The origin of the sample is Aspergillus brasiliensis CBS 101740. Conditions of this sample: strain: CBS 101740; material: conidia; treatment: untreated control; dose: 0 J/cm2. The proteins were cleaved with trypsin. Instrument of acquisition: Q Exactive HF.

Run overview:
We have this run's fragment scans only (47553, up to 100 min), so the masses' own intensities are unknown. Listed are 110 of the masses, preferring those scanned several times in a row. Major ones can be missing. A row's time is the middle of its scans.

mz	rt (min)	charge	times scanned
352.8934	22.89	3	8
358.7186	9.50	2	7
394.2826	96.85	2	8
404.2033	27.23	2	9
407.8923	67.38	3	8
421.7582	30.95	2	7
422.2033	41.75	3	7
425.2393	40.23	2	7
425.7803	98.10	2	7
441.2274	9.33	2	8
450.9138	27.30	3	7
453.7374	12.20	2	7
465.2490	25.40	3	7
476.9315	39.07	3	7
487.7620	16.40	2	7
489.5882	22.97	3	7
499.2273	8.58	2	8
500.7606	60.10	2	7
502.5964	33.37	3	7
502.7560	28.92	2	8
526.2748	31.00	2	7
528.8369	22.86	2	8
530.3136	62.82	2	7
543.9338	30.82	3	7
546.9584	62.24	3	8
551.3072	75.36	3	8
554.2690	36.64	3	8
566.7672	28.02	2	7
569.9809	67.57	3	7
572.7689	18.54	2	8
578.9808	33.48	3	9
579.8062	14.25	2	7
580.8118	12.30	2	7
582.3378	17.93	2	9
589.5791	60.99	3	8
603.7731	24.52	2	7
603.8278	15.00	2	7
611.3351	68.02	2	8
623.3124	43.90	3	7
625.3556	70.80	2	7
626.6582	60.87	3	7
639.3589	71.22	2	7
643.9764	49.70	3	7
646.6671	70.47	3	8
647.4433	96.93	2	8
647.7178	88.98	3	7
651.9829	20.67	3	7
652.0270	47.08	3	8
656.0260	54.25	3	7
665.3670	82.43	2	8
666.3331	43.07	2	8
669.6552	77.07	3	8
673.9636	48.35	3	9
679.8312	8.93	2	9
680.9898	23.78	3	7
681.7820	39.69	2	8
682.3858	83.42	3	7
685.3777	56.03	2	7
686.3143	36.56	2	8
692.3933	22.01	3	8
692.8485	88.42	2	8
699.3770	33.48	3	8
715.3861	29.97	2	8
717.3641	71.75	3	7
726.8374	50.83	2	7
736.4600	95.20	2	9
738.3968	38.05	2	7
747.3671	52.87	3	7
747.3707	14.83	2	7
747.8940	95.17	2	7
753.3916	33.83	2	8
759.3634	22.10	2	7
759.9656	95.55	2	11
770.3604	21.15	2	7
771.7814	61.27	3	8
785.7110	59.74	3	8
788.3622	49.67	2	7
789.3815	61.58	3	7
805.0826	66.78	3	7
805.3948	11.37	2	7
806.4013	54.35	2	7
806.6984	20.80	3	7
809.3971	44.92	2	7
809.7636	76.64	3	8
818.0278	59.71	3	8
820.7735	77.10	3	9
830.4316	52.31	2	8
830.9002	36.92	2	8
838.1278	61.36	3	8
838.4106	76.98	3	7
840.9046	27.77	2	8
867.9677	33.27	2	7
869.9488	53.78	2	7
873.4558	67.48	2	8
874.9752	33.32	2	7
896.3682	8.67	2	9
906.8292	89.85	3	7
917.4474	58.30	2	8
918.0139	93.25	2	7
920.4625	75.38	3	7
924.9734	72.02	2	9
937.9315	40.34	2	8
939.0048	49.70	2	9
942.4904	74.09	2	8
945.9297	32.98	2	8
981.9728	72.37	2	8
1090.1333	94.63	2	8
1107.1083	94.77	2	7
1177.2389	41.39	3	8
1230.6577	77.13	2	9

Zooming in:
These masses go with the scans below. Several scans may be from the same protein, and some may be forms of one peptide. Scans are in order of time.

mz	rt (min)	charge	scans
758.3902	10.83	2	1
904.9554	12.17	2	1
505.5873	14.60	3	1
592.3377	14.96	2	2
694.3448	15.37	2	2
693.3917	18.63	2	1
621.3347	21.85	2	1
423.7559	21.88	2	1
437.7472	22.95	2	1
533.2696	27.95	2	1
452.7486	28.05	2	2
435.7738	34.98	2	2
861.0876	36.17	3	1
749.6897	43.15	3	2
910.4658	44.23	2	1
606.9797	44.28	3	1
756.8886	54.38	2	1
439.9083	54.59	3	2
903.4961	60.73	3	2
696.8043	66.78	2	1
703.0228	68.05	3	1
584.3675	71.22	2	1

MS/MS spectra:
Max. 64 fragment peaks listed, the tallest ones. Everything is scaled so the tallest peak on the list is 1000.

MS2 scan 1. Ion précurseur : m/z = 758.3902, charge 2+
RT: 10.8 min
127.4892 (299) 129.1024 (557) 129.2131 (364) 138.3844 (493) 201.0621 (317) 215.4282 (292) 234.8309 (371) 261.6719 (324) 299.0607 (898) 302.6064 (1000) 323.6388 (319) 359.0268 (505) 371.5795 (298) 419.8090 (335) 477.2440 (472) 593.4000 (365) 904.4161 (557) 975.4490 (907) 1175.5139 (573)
Putative peptide: KIVAEAGGPTDGSASR
ID confidence: very likely
Alternative assignments: none in contention
Annotated peaks: y11 975.4490; y13 1175.5139; y10 904.4161; y5 477.2440

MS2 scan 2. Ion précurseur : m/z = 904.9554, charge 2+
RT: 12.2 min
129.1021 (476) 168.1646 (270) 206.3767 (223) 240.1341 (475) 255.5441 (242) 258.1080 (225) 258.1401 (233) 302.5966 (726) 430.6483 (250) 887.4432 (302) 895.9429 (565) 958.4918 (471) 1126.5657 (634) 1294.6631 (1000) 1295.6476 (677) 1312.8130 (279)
Putative peptide: QEEKPAPAPAEGTEAGVK
ID confidence: toss-up
Alternative assignments: none in contention
Annotated peaks: y14 1294.6631; y12 1126.5657; p-H2O^2 895.9429; y1-H2O 129.1021; APA internal 240.1341; y10 958.4918; b2 258.1080

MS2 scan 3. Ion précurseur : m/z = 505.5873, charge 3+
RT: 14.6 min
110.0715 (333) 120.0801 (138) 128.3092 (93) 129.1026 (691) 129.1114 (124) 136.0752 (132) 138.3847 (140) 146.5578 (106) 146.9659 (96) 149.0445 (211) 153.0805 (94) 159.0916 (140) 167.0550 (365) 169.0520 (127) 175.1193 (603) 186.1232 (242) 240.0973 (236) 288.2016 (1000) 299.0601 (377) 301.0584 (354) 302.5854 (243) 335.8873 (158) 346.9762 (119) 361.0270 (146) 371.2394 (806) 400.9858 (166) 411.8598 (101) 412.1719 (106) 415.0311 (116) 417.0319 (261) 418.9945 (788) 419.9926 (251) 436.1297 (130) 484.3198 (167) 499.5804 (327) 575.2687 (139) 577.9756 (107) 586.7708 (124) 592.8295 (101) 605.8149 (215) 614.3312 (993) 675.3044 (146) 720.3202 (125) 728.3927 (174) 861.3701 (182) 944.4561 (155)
Putative peptide: QQEGKSEDEIPVR
ID confidence: very likely
Alternative assignments: none in contention
Annotated peaks: y3 371.2394; y1 175.1193; p-H2O^3 499.5804; y3^2 186.1232; b2-NH3 240.0973; y6 728.3927; y4 484.3198; y8 944.4561

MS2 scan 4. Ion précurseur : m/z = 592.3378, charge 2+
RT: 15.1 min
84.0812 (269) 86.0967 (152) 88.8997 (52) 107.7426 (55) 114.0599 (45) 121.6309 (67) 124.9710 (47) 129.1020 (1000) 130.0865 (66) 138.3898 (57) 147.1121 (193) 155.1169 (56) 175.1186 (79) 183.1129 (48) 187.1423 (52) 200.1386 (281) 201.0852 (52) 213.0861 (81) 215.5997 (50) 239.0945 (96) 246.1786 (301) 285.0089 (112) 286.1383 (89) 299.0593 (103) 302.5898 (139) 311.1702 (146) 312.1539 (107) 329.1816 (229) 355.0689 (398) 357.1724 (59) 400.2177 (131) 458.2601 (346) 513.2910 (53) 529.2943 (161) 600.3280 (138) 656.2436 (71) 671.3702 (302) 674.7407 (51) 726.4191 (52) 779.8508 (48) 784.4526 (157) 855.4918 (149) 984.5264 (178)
Putative peptide: AKEAIAAAPDVK
ID confidence: near certain
Alternative assignments: none in contention
Annotated peaks: y1-H2O 129.1020; y4 458.2601; y7 671.3702; y2 246.1786; b2 200.1386; imm. K-NH3 84.0812; b3 329.1816; y1 147.1121; y10 984.5264; y5 529.2943; y8 784.4526; imm. L/I 86.0967; y9 855.4918; b3-H2O 311.1702; y6 600.3280; b4 400.2177; b3-NH3 312.1539; PD internal 213.0861; y1-NH3 130.0865; EA internal 201.0852; b8 726.4191; b2-NH3 183.1129

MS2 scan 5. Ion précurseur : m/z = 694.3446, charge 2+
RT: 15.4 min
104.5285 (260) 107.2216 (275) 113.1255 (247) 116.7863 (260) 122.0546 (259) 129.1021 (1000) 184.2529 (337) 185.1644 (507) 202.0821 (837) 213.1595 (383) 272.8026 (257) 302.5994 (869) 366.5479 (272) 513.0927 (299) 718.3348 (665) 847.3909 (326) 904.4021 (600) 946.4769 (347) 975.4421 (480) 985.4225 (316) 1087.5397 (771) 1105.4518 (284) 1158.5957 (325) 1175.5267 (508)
Against scan 1, this peptide measures about 128.09 Da lighter. The peaks in common include that scan's y10, y11 and y13.
Putative peptide: IVAEAGGPTDGSASR
ID confidence: very likely
Alternative assignments: none in contention
Annotated peaks: y10 904.4021; y13 1175.5267; a2 185.1644; y11 975.4421; b2 213.1595; y9 847.3909

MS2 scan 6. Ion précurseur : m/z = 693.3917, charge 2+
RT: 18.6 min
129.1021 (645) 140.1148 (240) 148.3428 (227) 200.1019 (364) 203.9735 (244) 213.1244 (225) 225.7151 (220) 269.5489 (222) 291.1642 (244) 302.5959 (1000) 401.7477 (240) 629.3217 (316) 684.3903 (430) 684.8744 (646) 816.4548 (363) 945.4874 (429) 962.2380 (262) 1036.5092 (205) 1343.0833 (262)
Putative peptide: QALKEVAQQVGSK
ID confidence: very likely
Alternative assignments: none in contention
Annotated peaks: p-NH3^2 684.8744; y1-H2O 129.1021; p-H2O^2 684.3903; y9 945.4874; b2 200.1019; y8 816.4548; y6-NH3 629.3217; y3 291.1642

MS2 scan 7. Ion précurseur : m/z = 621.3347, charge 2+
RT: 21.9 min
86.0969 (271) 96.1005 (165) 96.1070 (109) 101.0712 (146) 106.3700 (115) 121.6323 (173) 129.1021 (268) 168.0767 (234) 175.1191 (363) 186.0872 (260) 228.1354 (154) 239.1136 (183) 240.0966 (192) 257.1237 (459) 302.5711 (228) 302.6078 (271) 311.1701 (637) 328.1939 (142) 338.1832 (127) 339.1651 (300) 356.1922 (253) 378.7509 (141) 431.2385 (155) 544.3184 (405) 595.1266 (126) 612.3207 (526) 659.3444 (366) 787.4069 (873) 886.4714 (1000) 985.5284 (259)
Putative peptide: QGAVVQDIQQR
ID confidence: near certain
Alternative assignments: none in contention
Annotated peaks: y7 886.4714; y6 787.4069; p-H2O^2 612.3207; b3 257.1237; y4 544.3184; y5 659.3444; y1 175.1191; b4-NH3 339.1651; imm. L/I 86.0969; b2 186.0872; y8 985.5284; b4 356.1922; b2-H2O 168.0767; b3-NH3 240.0966; b3-H2O 239.1136; y3 431.2385; VQ internal 228.1354; a1 101.0712; b4-H2O 338.1832

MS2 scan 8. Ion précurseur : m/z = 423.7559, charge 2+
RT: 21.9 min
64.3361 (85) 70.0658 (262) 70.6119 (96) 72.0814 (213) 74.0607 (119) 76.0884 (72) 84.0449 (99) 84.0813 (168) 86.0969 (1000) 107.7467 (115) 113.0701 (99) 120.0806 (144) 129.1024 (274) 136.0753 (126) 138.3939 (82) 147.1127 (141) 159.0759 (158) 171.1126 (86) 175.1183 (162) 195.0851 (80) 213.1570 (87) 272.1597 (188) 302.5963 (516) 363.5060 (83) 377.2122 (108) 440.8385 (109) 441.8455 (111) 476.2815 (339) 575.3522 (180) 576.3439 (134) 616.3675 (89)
Putative peptide: TGLVVTTR
ID confidence: near certain
Alternative assignments: none in contention
Annotated peaks: imm. L/I 86.0969; y4 476.2815; imm. V 72.0814; b3 272.1597; y5 575.3522; y1 175.1183; b2 159.0759; a1 74.0607; y3 377.2122; LV internal 213.1570; GL internal 171.1126

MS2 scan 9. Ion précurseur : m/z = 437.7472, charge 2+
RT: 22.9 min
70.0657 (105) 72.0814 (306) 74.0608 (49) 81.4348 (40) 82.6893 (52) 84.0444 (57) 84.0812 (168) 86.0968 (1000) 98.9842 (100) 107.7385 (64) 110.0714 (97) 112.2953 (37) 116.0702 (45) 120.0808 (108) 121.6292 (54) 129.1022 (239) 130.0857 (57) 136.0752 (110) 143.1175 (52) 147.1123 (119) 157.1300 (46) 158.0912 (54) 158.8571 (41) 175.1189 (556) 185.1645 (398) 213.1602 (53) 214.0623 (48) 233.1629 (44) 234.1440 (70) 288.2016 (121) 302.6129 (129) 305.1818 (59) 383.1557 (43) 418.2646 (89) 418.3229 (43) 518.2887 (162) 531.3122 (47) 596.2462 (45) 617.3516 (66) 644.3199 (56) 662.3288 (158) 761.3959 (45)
Putative peptide: LVEDLASK
ID confidence: near certain
Alternative assignments: none in contention
Annotated peaks: imm. L/I 86.0968; a2 185.1645; imm. V 72.0814; y1-H2O 129.1022; imm. K-NH3 84.0812; y6 662.3288; y1 147.1123; y4 418.2646; y2 234.1440; y3 305.1818; y1-NH3 130.0857; imm. E-H2O 84.0444; y6-H2O 644.3199; b2 213.1602; y7 761.3959

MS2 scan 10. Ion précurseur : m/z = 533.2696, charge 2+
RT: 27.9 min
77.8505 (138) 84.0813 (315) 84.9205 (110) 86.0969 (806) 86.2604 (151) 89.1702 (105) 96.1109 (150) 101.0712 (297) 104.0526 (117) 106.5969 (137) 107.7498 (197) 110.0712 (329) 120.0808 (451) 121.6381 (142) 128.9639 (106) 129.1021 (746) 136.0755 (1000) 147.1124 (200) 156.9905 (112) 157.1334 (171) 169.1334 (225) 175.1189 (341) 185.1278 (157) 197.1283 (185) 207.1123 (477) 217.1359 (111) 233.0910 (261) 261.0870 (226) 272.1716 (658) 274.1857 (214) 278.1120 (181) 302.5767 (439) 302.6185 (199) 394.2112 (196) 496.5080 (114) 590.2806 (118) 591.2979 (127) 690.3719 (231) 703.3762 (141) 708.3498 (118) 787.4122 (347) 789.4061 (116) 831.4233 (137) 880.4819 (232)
Putative peptide: no confident match

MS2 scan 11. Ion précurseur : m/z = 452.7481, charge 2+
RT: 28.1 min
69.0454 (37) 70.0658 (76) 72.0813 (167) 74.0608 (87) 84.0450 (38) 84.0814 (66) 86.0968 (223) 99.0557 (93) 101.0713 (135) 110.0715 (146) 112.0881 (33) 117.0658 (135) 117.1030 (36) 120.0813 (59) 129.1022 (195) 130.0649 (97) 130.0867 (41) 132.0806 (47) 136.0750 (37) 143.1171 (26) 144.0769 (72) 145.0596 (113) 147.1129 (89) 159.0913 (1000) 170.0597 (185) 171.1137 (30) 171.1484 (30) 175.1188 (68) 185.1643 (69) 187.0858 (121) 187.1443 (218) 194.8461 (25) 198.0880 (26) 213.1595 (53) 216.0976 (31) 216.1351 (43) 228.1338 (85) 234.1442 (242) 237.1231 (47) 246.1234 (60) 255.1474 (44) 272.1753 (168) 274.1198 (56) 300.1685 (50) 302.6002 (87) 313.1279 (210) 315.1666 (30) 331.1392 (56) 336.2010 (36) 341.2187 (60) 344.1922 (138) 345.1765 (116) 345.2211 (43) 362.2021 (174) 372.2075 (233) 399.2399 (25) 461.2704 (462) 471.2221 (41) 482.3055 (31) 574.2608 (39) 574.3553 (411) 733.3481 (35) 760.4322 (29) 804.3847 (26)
Putative peptide: GSWIVQSK
ID confidence: near certain
Alternative assignments: none in contention
Annotated peaks: imm. W 159.0913; y4 461.2704; y5 574.3553; y2 234.1442; y6-NH3^2 372.2075; imm. L/I 86.0968; b3-H2O 313.1279; y1-H2O 129.1022; y3 362.2021; WI-CO internal 272.1753; imm. V 72.0813; y3-H2O 344.1922; a2 117.0658; imm. Q 101.0713; y3-NH3 345.1765; b2 145.0596; y1 147.1129; VQ internal 228.1338; IV-CO internal 185.1643; imm. K-NH3 84.0814; IVQ internal 341.2187; SW-CO internal 246.1234; b3 331.1392; SW internal 274.1198; IV internal 213.1595; WI internal 300.1685; y2-H2O 216.1351; y1-NH3 130.0867; imm. Q-NH3 84.0450; QS internal 216.0976; VQS internal 315.1666; y6 760.4322; QS-H2O internal 198.0880; WIV internal 399.2399

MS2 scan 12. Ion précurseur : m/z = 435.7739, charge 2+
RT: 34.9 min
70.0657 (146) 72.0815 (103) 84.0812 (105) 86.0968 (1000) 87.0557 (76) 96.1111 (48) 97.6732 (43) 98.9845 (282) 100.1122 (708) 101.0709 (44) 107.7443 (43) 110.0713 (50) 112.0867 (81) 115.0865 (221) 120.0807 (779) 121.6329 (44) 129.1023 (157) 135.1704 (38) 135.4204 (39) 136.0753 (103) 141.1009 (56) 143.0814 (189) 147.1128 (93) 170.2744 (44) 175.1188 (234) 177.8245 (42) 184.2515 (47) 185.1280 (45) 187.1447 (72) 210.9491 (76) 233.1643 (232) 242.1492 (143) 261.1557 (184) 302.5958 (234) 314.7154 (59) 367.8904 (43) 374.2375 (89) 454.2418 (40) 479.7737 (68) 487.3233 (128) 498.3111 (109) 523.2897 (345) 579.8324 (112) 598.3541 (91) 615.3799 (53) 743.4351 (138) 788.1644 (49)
Putative peptide: AALQILNK
ID confidence: near certain
Alternative assignments: none in contention
Annotated peaks: imm. L/I 86.0968; a2 115.0865; b2 143.0814; y2 261.1557; y1-H2O 129.1023; y4 487.3233; imm. K-NH3 84.0812; y1 147.1128; y5-NH3 598.3541; y3 374.2375; imm. N 87.0557; y5 615.3799; imm. Q 101.0709

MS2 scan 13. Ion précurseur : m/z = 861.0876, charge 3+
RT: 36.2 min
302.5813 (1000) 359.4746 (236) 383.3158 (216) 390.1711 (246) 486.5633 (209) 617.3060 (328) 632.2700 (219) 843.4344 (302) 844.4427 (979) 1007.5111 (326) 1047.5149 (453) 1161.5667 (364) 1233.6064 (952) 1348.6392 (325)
Putative peptide: YPGPSYAQIQKDPEYPESVREK
ID confidence: toss-up
Alternative assignments: none in contention
Annotated peaks: y7 844.4427; b11 1233.6064; b11^2 617.3060; y8 1007.5111; b12 1348.6392

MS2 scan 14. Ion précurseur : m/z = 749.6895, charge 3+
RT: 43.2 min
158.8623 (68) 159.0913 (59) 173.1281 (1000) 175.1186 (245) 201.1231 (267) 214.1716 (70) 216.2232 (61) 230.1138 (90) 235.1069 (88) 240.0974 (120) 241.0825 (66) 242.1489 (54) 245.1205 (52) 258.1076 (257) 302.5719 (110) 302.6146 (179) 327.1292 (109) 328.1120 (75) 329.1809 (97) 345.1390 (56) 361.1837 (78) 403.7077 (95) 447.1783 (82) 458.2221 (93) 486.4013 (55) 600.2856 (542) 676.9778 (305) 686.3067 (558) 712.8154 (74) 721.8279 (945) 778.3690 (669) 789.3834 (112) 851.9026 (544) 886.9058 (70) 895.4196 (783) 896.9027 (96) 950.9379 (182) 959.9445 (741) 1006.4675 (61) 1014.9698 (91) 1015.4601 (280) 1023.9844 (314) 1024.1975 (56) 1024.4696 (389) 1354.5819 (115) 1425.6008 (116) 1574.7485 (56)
Putative peptide: SLQESFIAGDTYETSTRGER
ID confidence: near certain
Alternative assignments: none in contention
Annotated peaks: a2 173.1281; y13^2 721.8279; y16^2 895.4196; y17^2 959.9445; y14^2 778.3690; y12^2 686.3067; y15^2 851.9026; y10^2 600.2856; y18-NH3^2 1015.4601; b2 201.1231; QE internal 258.1076; y1 175.1186; y17-H2O^2 950.9379; QE-H2O internal 240.0974; y12-NH3 1354.5819; y7-NH3 789.3834; QES-H2O internal 327.1292; b3 329.1809; y7^2 403.7077; b4 458.2221; y18-H2O^2 1014.9698; QE-CO internal 230.1138; SF internal 235.1069; y3 361.1837; y13-H2O^2 712.8154; y16-NH3^2 886.9058; QES internal 345.1390; LQ internal 242.1489

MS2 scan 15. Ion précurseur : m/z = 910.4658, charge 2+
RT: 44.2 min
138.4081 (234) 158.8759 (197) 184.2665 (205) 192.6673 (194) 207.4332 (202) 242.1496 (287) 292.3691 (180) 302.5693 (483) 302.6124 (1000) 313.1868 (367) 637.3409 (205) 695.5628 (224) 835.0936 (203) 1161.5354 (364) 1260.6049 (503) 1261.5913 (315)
Putative peptide: LQAFVVEQEKDDLER as its M+1 isotope
ID confidence: very likely
Alternative assignments: none in contention
Annotated peaks: y10 1260.6049; b3 313.1868; y9 1161.5354; b2 242.1496

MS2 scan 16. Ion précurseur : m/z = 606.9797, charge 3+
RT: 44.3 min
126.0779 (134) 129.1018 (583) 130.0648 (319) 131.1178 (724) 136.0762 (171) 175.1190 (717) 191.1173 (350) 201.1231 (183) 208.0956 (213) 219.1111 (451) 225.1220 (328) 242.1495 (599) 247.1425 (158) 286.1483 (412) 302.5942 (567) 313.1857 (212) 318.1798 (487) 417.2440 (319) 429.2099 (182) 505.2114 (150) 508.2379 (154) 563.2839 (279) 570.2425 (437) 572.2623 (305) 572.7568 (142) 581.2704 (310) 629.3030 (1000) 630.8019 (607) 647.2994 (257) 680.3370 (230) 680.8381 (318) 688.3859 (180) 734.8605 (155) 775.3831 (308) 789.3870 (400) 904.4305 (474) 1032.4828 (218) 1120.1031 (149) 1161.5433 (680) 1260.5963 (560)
Putative peptide: LQAFVVEQEKDDLER
ID confidence: near certain
Alternative assignments: none in contention
Annotated peaks: y1 175.1190; y9 1161.5433; y10^2 630.8019; b2 242.1495; y10 1260.5963; AFV internal 318.1798; y7 904.4305; AF internal 219.1111; y2-H2O 286.1483; y13^2 789.3870; AF-CO internal 191.1173; b2-NH3 225.1220; y3 417.2440; y11^2 M+1 680.8381; y9^2 581.2704; y6 775.3831; y9-H2O^2 572.2623; y5 647.2994; y11^2 680.3370; y8 1032.4828; b3 313.1857; FV internal 247.1425; y8-NH3^2 508.2379; y9-NH3^2 572.7568

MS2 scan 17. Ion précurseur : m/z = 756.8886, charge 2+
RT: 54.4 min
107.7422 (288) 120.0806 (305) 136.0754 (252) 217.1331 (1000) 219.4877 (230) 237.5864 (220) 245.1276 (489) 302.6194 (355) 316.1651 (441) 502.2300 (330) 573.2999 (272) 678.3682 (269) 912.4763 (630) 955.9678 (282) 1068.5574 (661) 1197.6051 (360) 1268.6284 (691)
Putative peptide: PFAEGVYAITSTTR
ID confidence: very likely
Alternative assignments: none in contention
Annotated peaks: a2 217.1331; y12 1268.6284; y10 1068.5574; y8 912.4763; b2 245.1276; b3 316.1651; y11 1197.6051; b5 502.2300; imm. F 120.0806; y6 678.3682; imm. Y 136.0754

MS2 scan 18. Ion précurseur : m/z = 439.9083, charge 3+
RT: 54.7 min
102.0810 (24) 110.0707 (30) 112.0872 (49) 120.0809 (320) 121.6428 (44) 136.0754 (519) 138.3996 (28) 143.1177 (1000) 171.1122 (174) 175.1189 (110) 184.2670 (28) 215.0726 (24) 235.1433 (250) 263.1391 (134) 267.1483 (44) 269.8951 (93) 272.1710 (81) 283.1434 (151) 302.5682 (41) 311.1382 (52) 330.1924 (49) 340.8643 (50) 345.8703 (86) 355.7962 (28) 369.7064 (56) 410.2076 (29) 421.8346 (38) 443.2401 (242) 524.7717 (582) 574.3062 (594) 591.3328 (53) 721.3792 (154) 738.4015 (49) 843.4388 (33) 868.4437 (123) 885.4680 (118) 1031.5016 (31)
Putative peptide: GIVYFFYRPR
ID confidence: near certain
Alternative assignments: none in contention
Annotated peaks: a2 143.1177; y8^2 574.3062; y7^2 524.7717; imm. Y 136.0754; imm. F 120.0809; VY-CO internal 235.1433; y6^2 443.2401; b2 171.1122; y5-NH3 721.3792; YF-CO internal 283.1434; VY internal 263.1391; y6-NH3 868.4437; y6 885.4680; y1 175.1189; y2 272.1710; y5^2 369.7064; y4 591.3328; YF internal 311.1382; imm. R-NH3 112.0872; y5 738.4015; y7-NH3 1031.5016; VYF internal 410.2076

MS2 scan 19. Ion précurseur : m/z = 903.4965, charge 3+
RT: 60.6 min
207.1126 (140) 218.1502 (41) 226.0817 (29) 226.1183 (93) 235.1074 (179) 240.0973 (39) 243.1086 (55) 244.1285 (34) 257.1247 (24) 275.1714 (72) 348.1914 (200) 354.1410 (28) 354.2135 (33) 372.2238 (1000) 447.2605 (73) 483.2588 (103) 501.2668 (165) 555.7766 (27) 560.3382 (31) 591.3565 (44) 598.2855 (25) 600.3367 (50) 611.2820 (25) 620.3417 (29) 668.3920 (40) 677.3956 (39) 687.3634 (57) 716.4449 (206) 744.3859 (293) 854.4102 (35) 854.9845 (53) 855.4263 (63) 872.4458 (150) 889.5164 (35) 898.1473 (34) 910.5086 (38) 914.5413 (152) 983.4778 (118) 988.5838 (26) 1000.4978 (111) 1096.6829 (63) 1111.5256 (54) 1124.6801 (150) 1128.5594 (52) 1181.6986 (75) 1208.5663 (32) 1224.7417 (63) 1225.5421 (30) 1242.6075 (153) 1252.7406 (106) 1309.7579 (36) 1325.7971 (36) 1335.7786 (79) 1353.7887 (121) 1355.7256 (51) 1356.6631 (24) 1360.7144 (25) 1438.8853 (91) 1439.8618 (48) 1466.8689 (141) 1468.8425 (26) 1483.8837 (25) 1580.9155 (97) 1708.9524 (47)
Putative peptide: SFLVLRPTPIGATLNQQQGSVEPGAK
ID confidence: near certain
Alternative assignments: none in contention
Annotated peaks: y4 372.2238; y8 744.3859; b6 716.4449; b3 348.1914; b2 235.1074; y5 501.2668; y12 1242.6075; b8 914.5413; y9 872.4458; b10 1124.6801; b14 1466.8689; a2 207.1126; b13 1353.7887; y10-NH3 983.4778; y10 1000.4978; b12 1252.7406; y5-H2O 483.2588; b15 1580.9155; PGA internal 226.1183; a14 1438.8853; b13-H2O 1335.7786; b11 1181.6986; b4 447.2605; y3 275.1714; a10 1096.6829; a12 1224.7417; y9-NH3 855.4263; y7 687.3634; NQ internal 243.1086; y11-NH3 1111.5256; b16^2 854.9845; y11 1128.5594; y6 600.3367; b16 1708.9524; b11^2 591.3565; y2 218.1502; b13-H2O^2 668.3920; b13^2 677.3956; b17-NH3^2 910.5086; a13 1325.7971; GSV internal 244.1285; y4-H2O 354.2135; b5 560.3382; y11-H2O^2 555.7766; QQ internal 257.1247

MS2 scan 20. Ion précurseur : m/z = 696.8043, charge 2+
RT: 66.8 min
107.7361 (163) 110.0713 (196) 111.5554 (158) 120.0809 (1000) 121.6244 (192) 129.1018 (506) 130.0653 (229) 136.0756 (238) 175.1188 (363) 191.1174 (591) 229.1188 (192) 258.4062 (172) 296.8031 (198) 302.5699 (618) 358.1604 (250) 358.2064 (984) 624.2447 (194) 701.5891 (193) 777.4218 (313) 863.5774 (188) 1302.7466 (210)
Putative peptide: unidentified

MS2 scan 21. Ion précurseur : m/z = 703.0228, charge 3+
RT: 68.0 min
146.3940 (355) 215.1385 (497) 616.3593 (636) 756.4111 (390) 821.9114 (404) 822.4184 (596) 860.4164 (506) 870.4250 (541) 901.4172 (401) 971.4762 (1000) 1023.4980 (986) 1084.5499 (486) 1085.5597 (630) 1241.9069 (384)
Putative peptide: IEALRGDDTIYEDLGLDAK
ID confidence: toss-up
Alternative assignments: none in contention
Annotated peaks: b9 971.4762; y9 1023.4980; y6 616.3593; b10 M+1 1085.5597; b8 870.4250; y8 860.4164; a2 215.1385; b10 1084.5499

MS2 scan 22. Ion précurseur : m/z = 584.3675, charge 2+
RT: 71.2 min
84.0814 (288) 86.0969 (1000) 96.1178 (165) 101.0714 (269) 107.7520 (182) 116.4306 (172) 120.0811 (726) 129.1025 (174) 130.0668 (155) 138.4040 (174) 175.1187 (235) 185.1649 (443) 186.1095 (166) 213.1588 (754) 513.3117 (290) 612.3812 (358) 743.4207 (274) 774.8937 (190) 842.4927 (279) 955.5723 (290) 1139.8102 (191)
Putative peptide: LVIVMVGLPAR
ID confidence: near certain
Alternative assignments: none in contention
Annotated peaks: imm. L/I 86.0969; b2 213.1588; a2 185.1649; y6 612.3812; y9 955.5723; y5 513.3117; y8 842.4927; y7 743.4207; y1 175.1187

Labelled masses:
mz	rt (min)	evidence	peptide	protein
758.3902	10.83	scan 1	KIVAEAGGPTDGSASR	K Homology domain-containing protein (A0A1L9V1Q4)
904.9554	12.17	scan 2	QEEKPAPAPAEGTEAGVK (uncertain)	BTB domain transcription factor (A0A1L9UKB6), if the peptide is right
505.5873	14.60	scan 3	QQEGKSEDEIPVR	K Homology domain-containing protein (A0A1L9V1Q4)
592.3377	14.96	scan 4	AKEAIAAAPDVK	BTB domain transcription factor (A0A1L9UKB6)
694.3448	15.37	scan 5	IVAEAGGPTDGSASR	K Homology domain-containing protein (A0A1L9V1Q4)
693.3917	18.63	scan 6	QALKEVAQQVGSK	K Homology domain-containing protein (A0A1L9V1Q4)
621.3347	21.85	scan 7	QGAVVQDIQQR	K Homology domain-containing protein (A0A1L9V1Q4)
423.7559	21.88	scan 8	TGLVVTTR	Alkaline phosphatase (A0A1L9UM83)
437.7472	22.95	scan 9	LVEDLASK	K Homology domain-containing protein (A0A1L9V1Q4)
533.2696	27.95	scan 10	unknown	-
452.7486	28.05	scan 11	GSWIVQSK	BTB domain transcription factor (A0A1L9UKB6)
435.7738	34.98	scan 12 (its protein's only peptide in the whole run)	AALQILNK	Uncharacterized protein (A0A1L9UR72) (rests on one peptide)
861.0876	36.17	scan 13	YPGPSYAQIQKDPEYPESVREK (uncertain)	BTB domain transcription factor (A0A1L9UKB6), if the peptide is right
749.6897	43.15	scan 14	SLQESFIAGDTYETSTRGER	BTB domain transcription factor (A0A1L9UKB6)
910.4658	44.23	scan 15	LQAFVVEQEKDDLER as its M+1 isotope	K Homology domain-containing protein (A0A1L9V1Q4)
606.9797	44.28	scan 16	LQAFVVEQEKDDLER	K Homology domain-containing protein (A0A1L9V1Q4)
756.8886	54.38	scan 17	PFAEGVYAITSTTR	BTB domain transcription factor (A0A1L9UKB6)
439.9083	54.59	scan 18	GIVYFFYRPR	BTB domain transcription factor (A0A1L9UKB6)
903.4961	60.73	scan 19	SFLVLRPTPIGATLNQQQGSVEPGAK	BTB domain transcription factor (A0A1L9UKB6)
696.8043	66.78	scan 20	unknown	-
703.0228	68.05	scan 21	IEALRGDDTIYEDLGLDAK (uncertain)	BTB domain transcription factor (A0A1L9UKB6), if the peptide is right
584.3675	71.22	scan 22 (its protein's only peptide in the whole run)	LVIVMVGLPAR	6-phosphofructo-2-kinase domain-containing protein (A0A1L9UNB2) (rests on one peptide)

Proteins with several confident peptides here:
- Scans 1, 3, 5, 6, 7, 9, 15 and 16: 7 peptides of K Homology domain-containing protein (ASPBRDRAFT_249788, A0A1L9V1Q4). These scans cover residues 206-218, 237-247, 662-674, 696-718 and 988-1003 of its 1311 residues.
- Scans 4, 11, 14, 17, 18 and 19: 6 peptides of BTB domain transcription factor (ASPBRDRAFT_178093, A0A1L9UKB6). These scans cover residues 210-221, 376-385, 400-425, 457-476, 483-496 and 523-530 of its 649 residues. Scans 2, 13 and 21 may belong here too.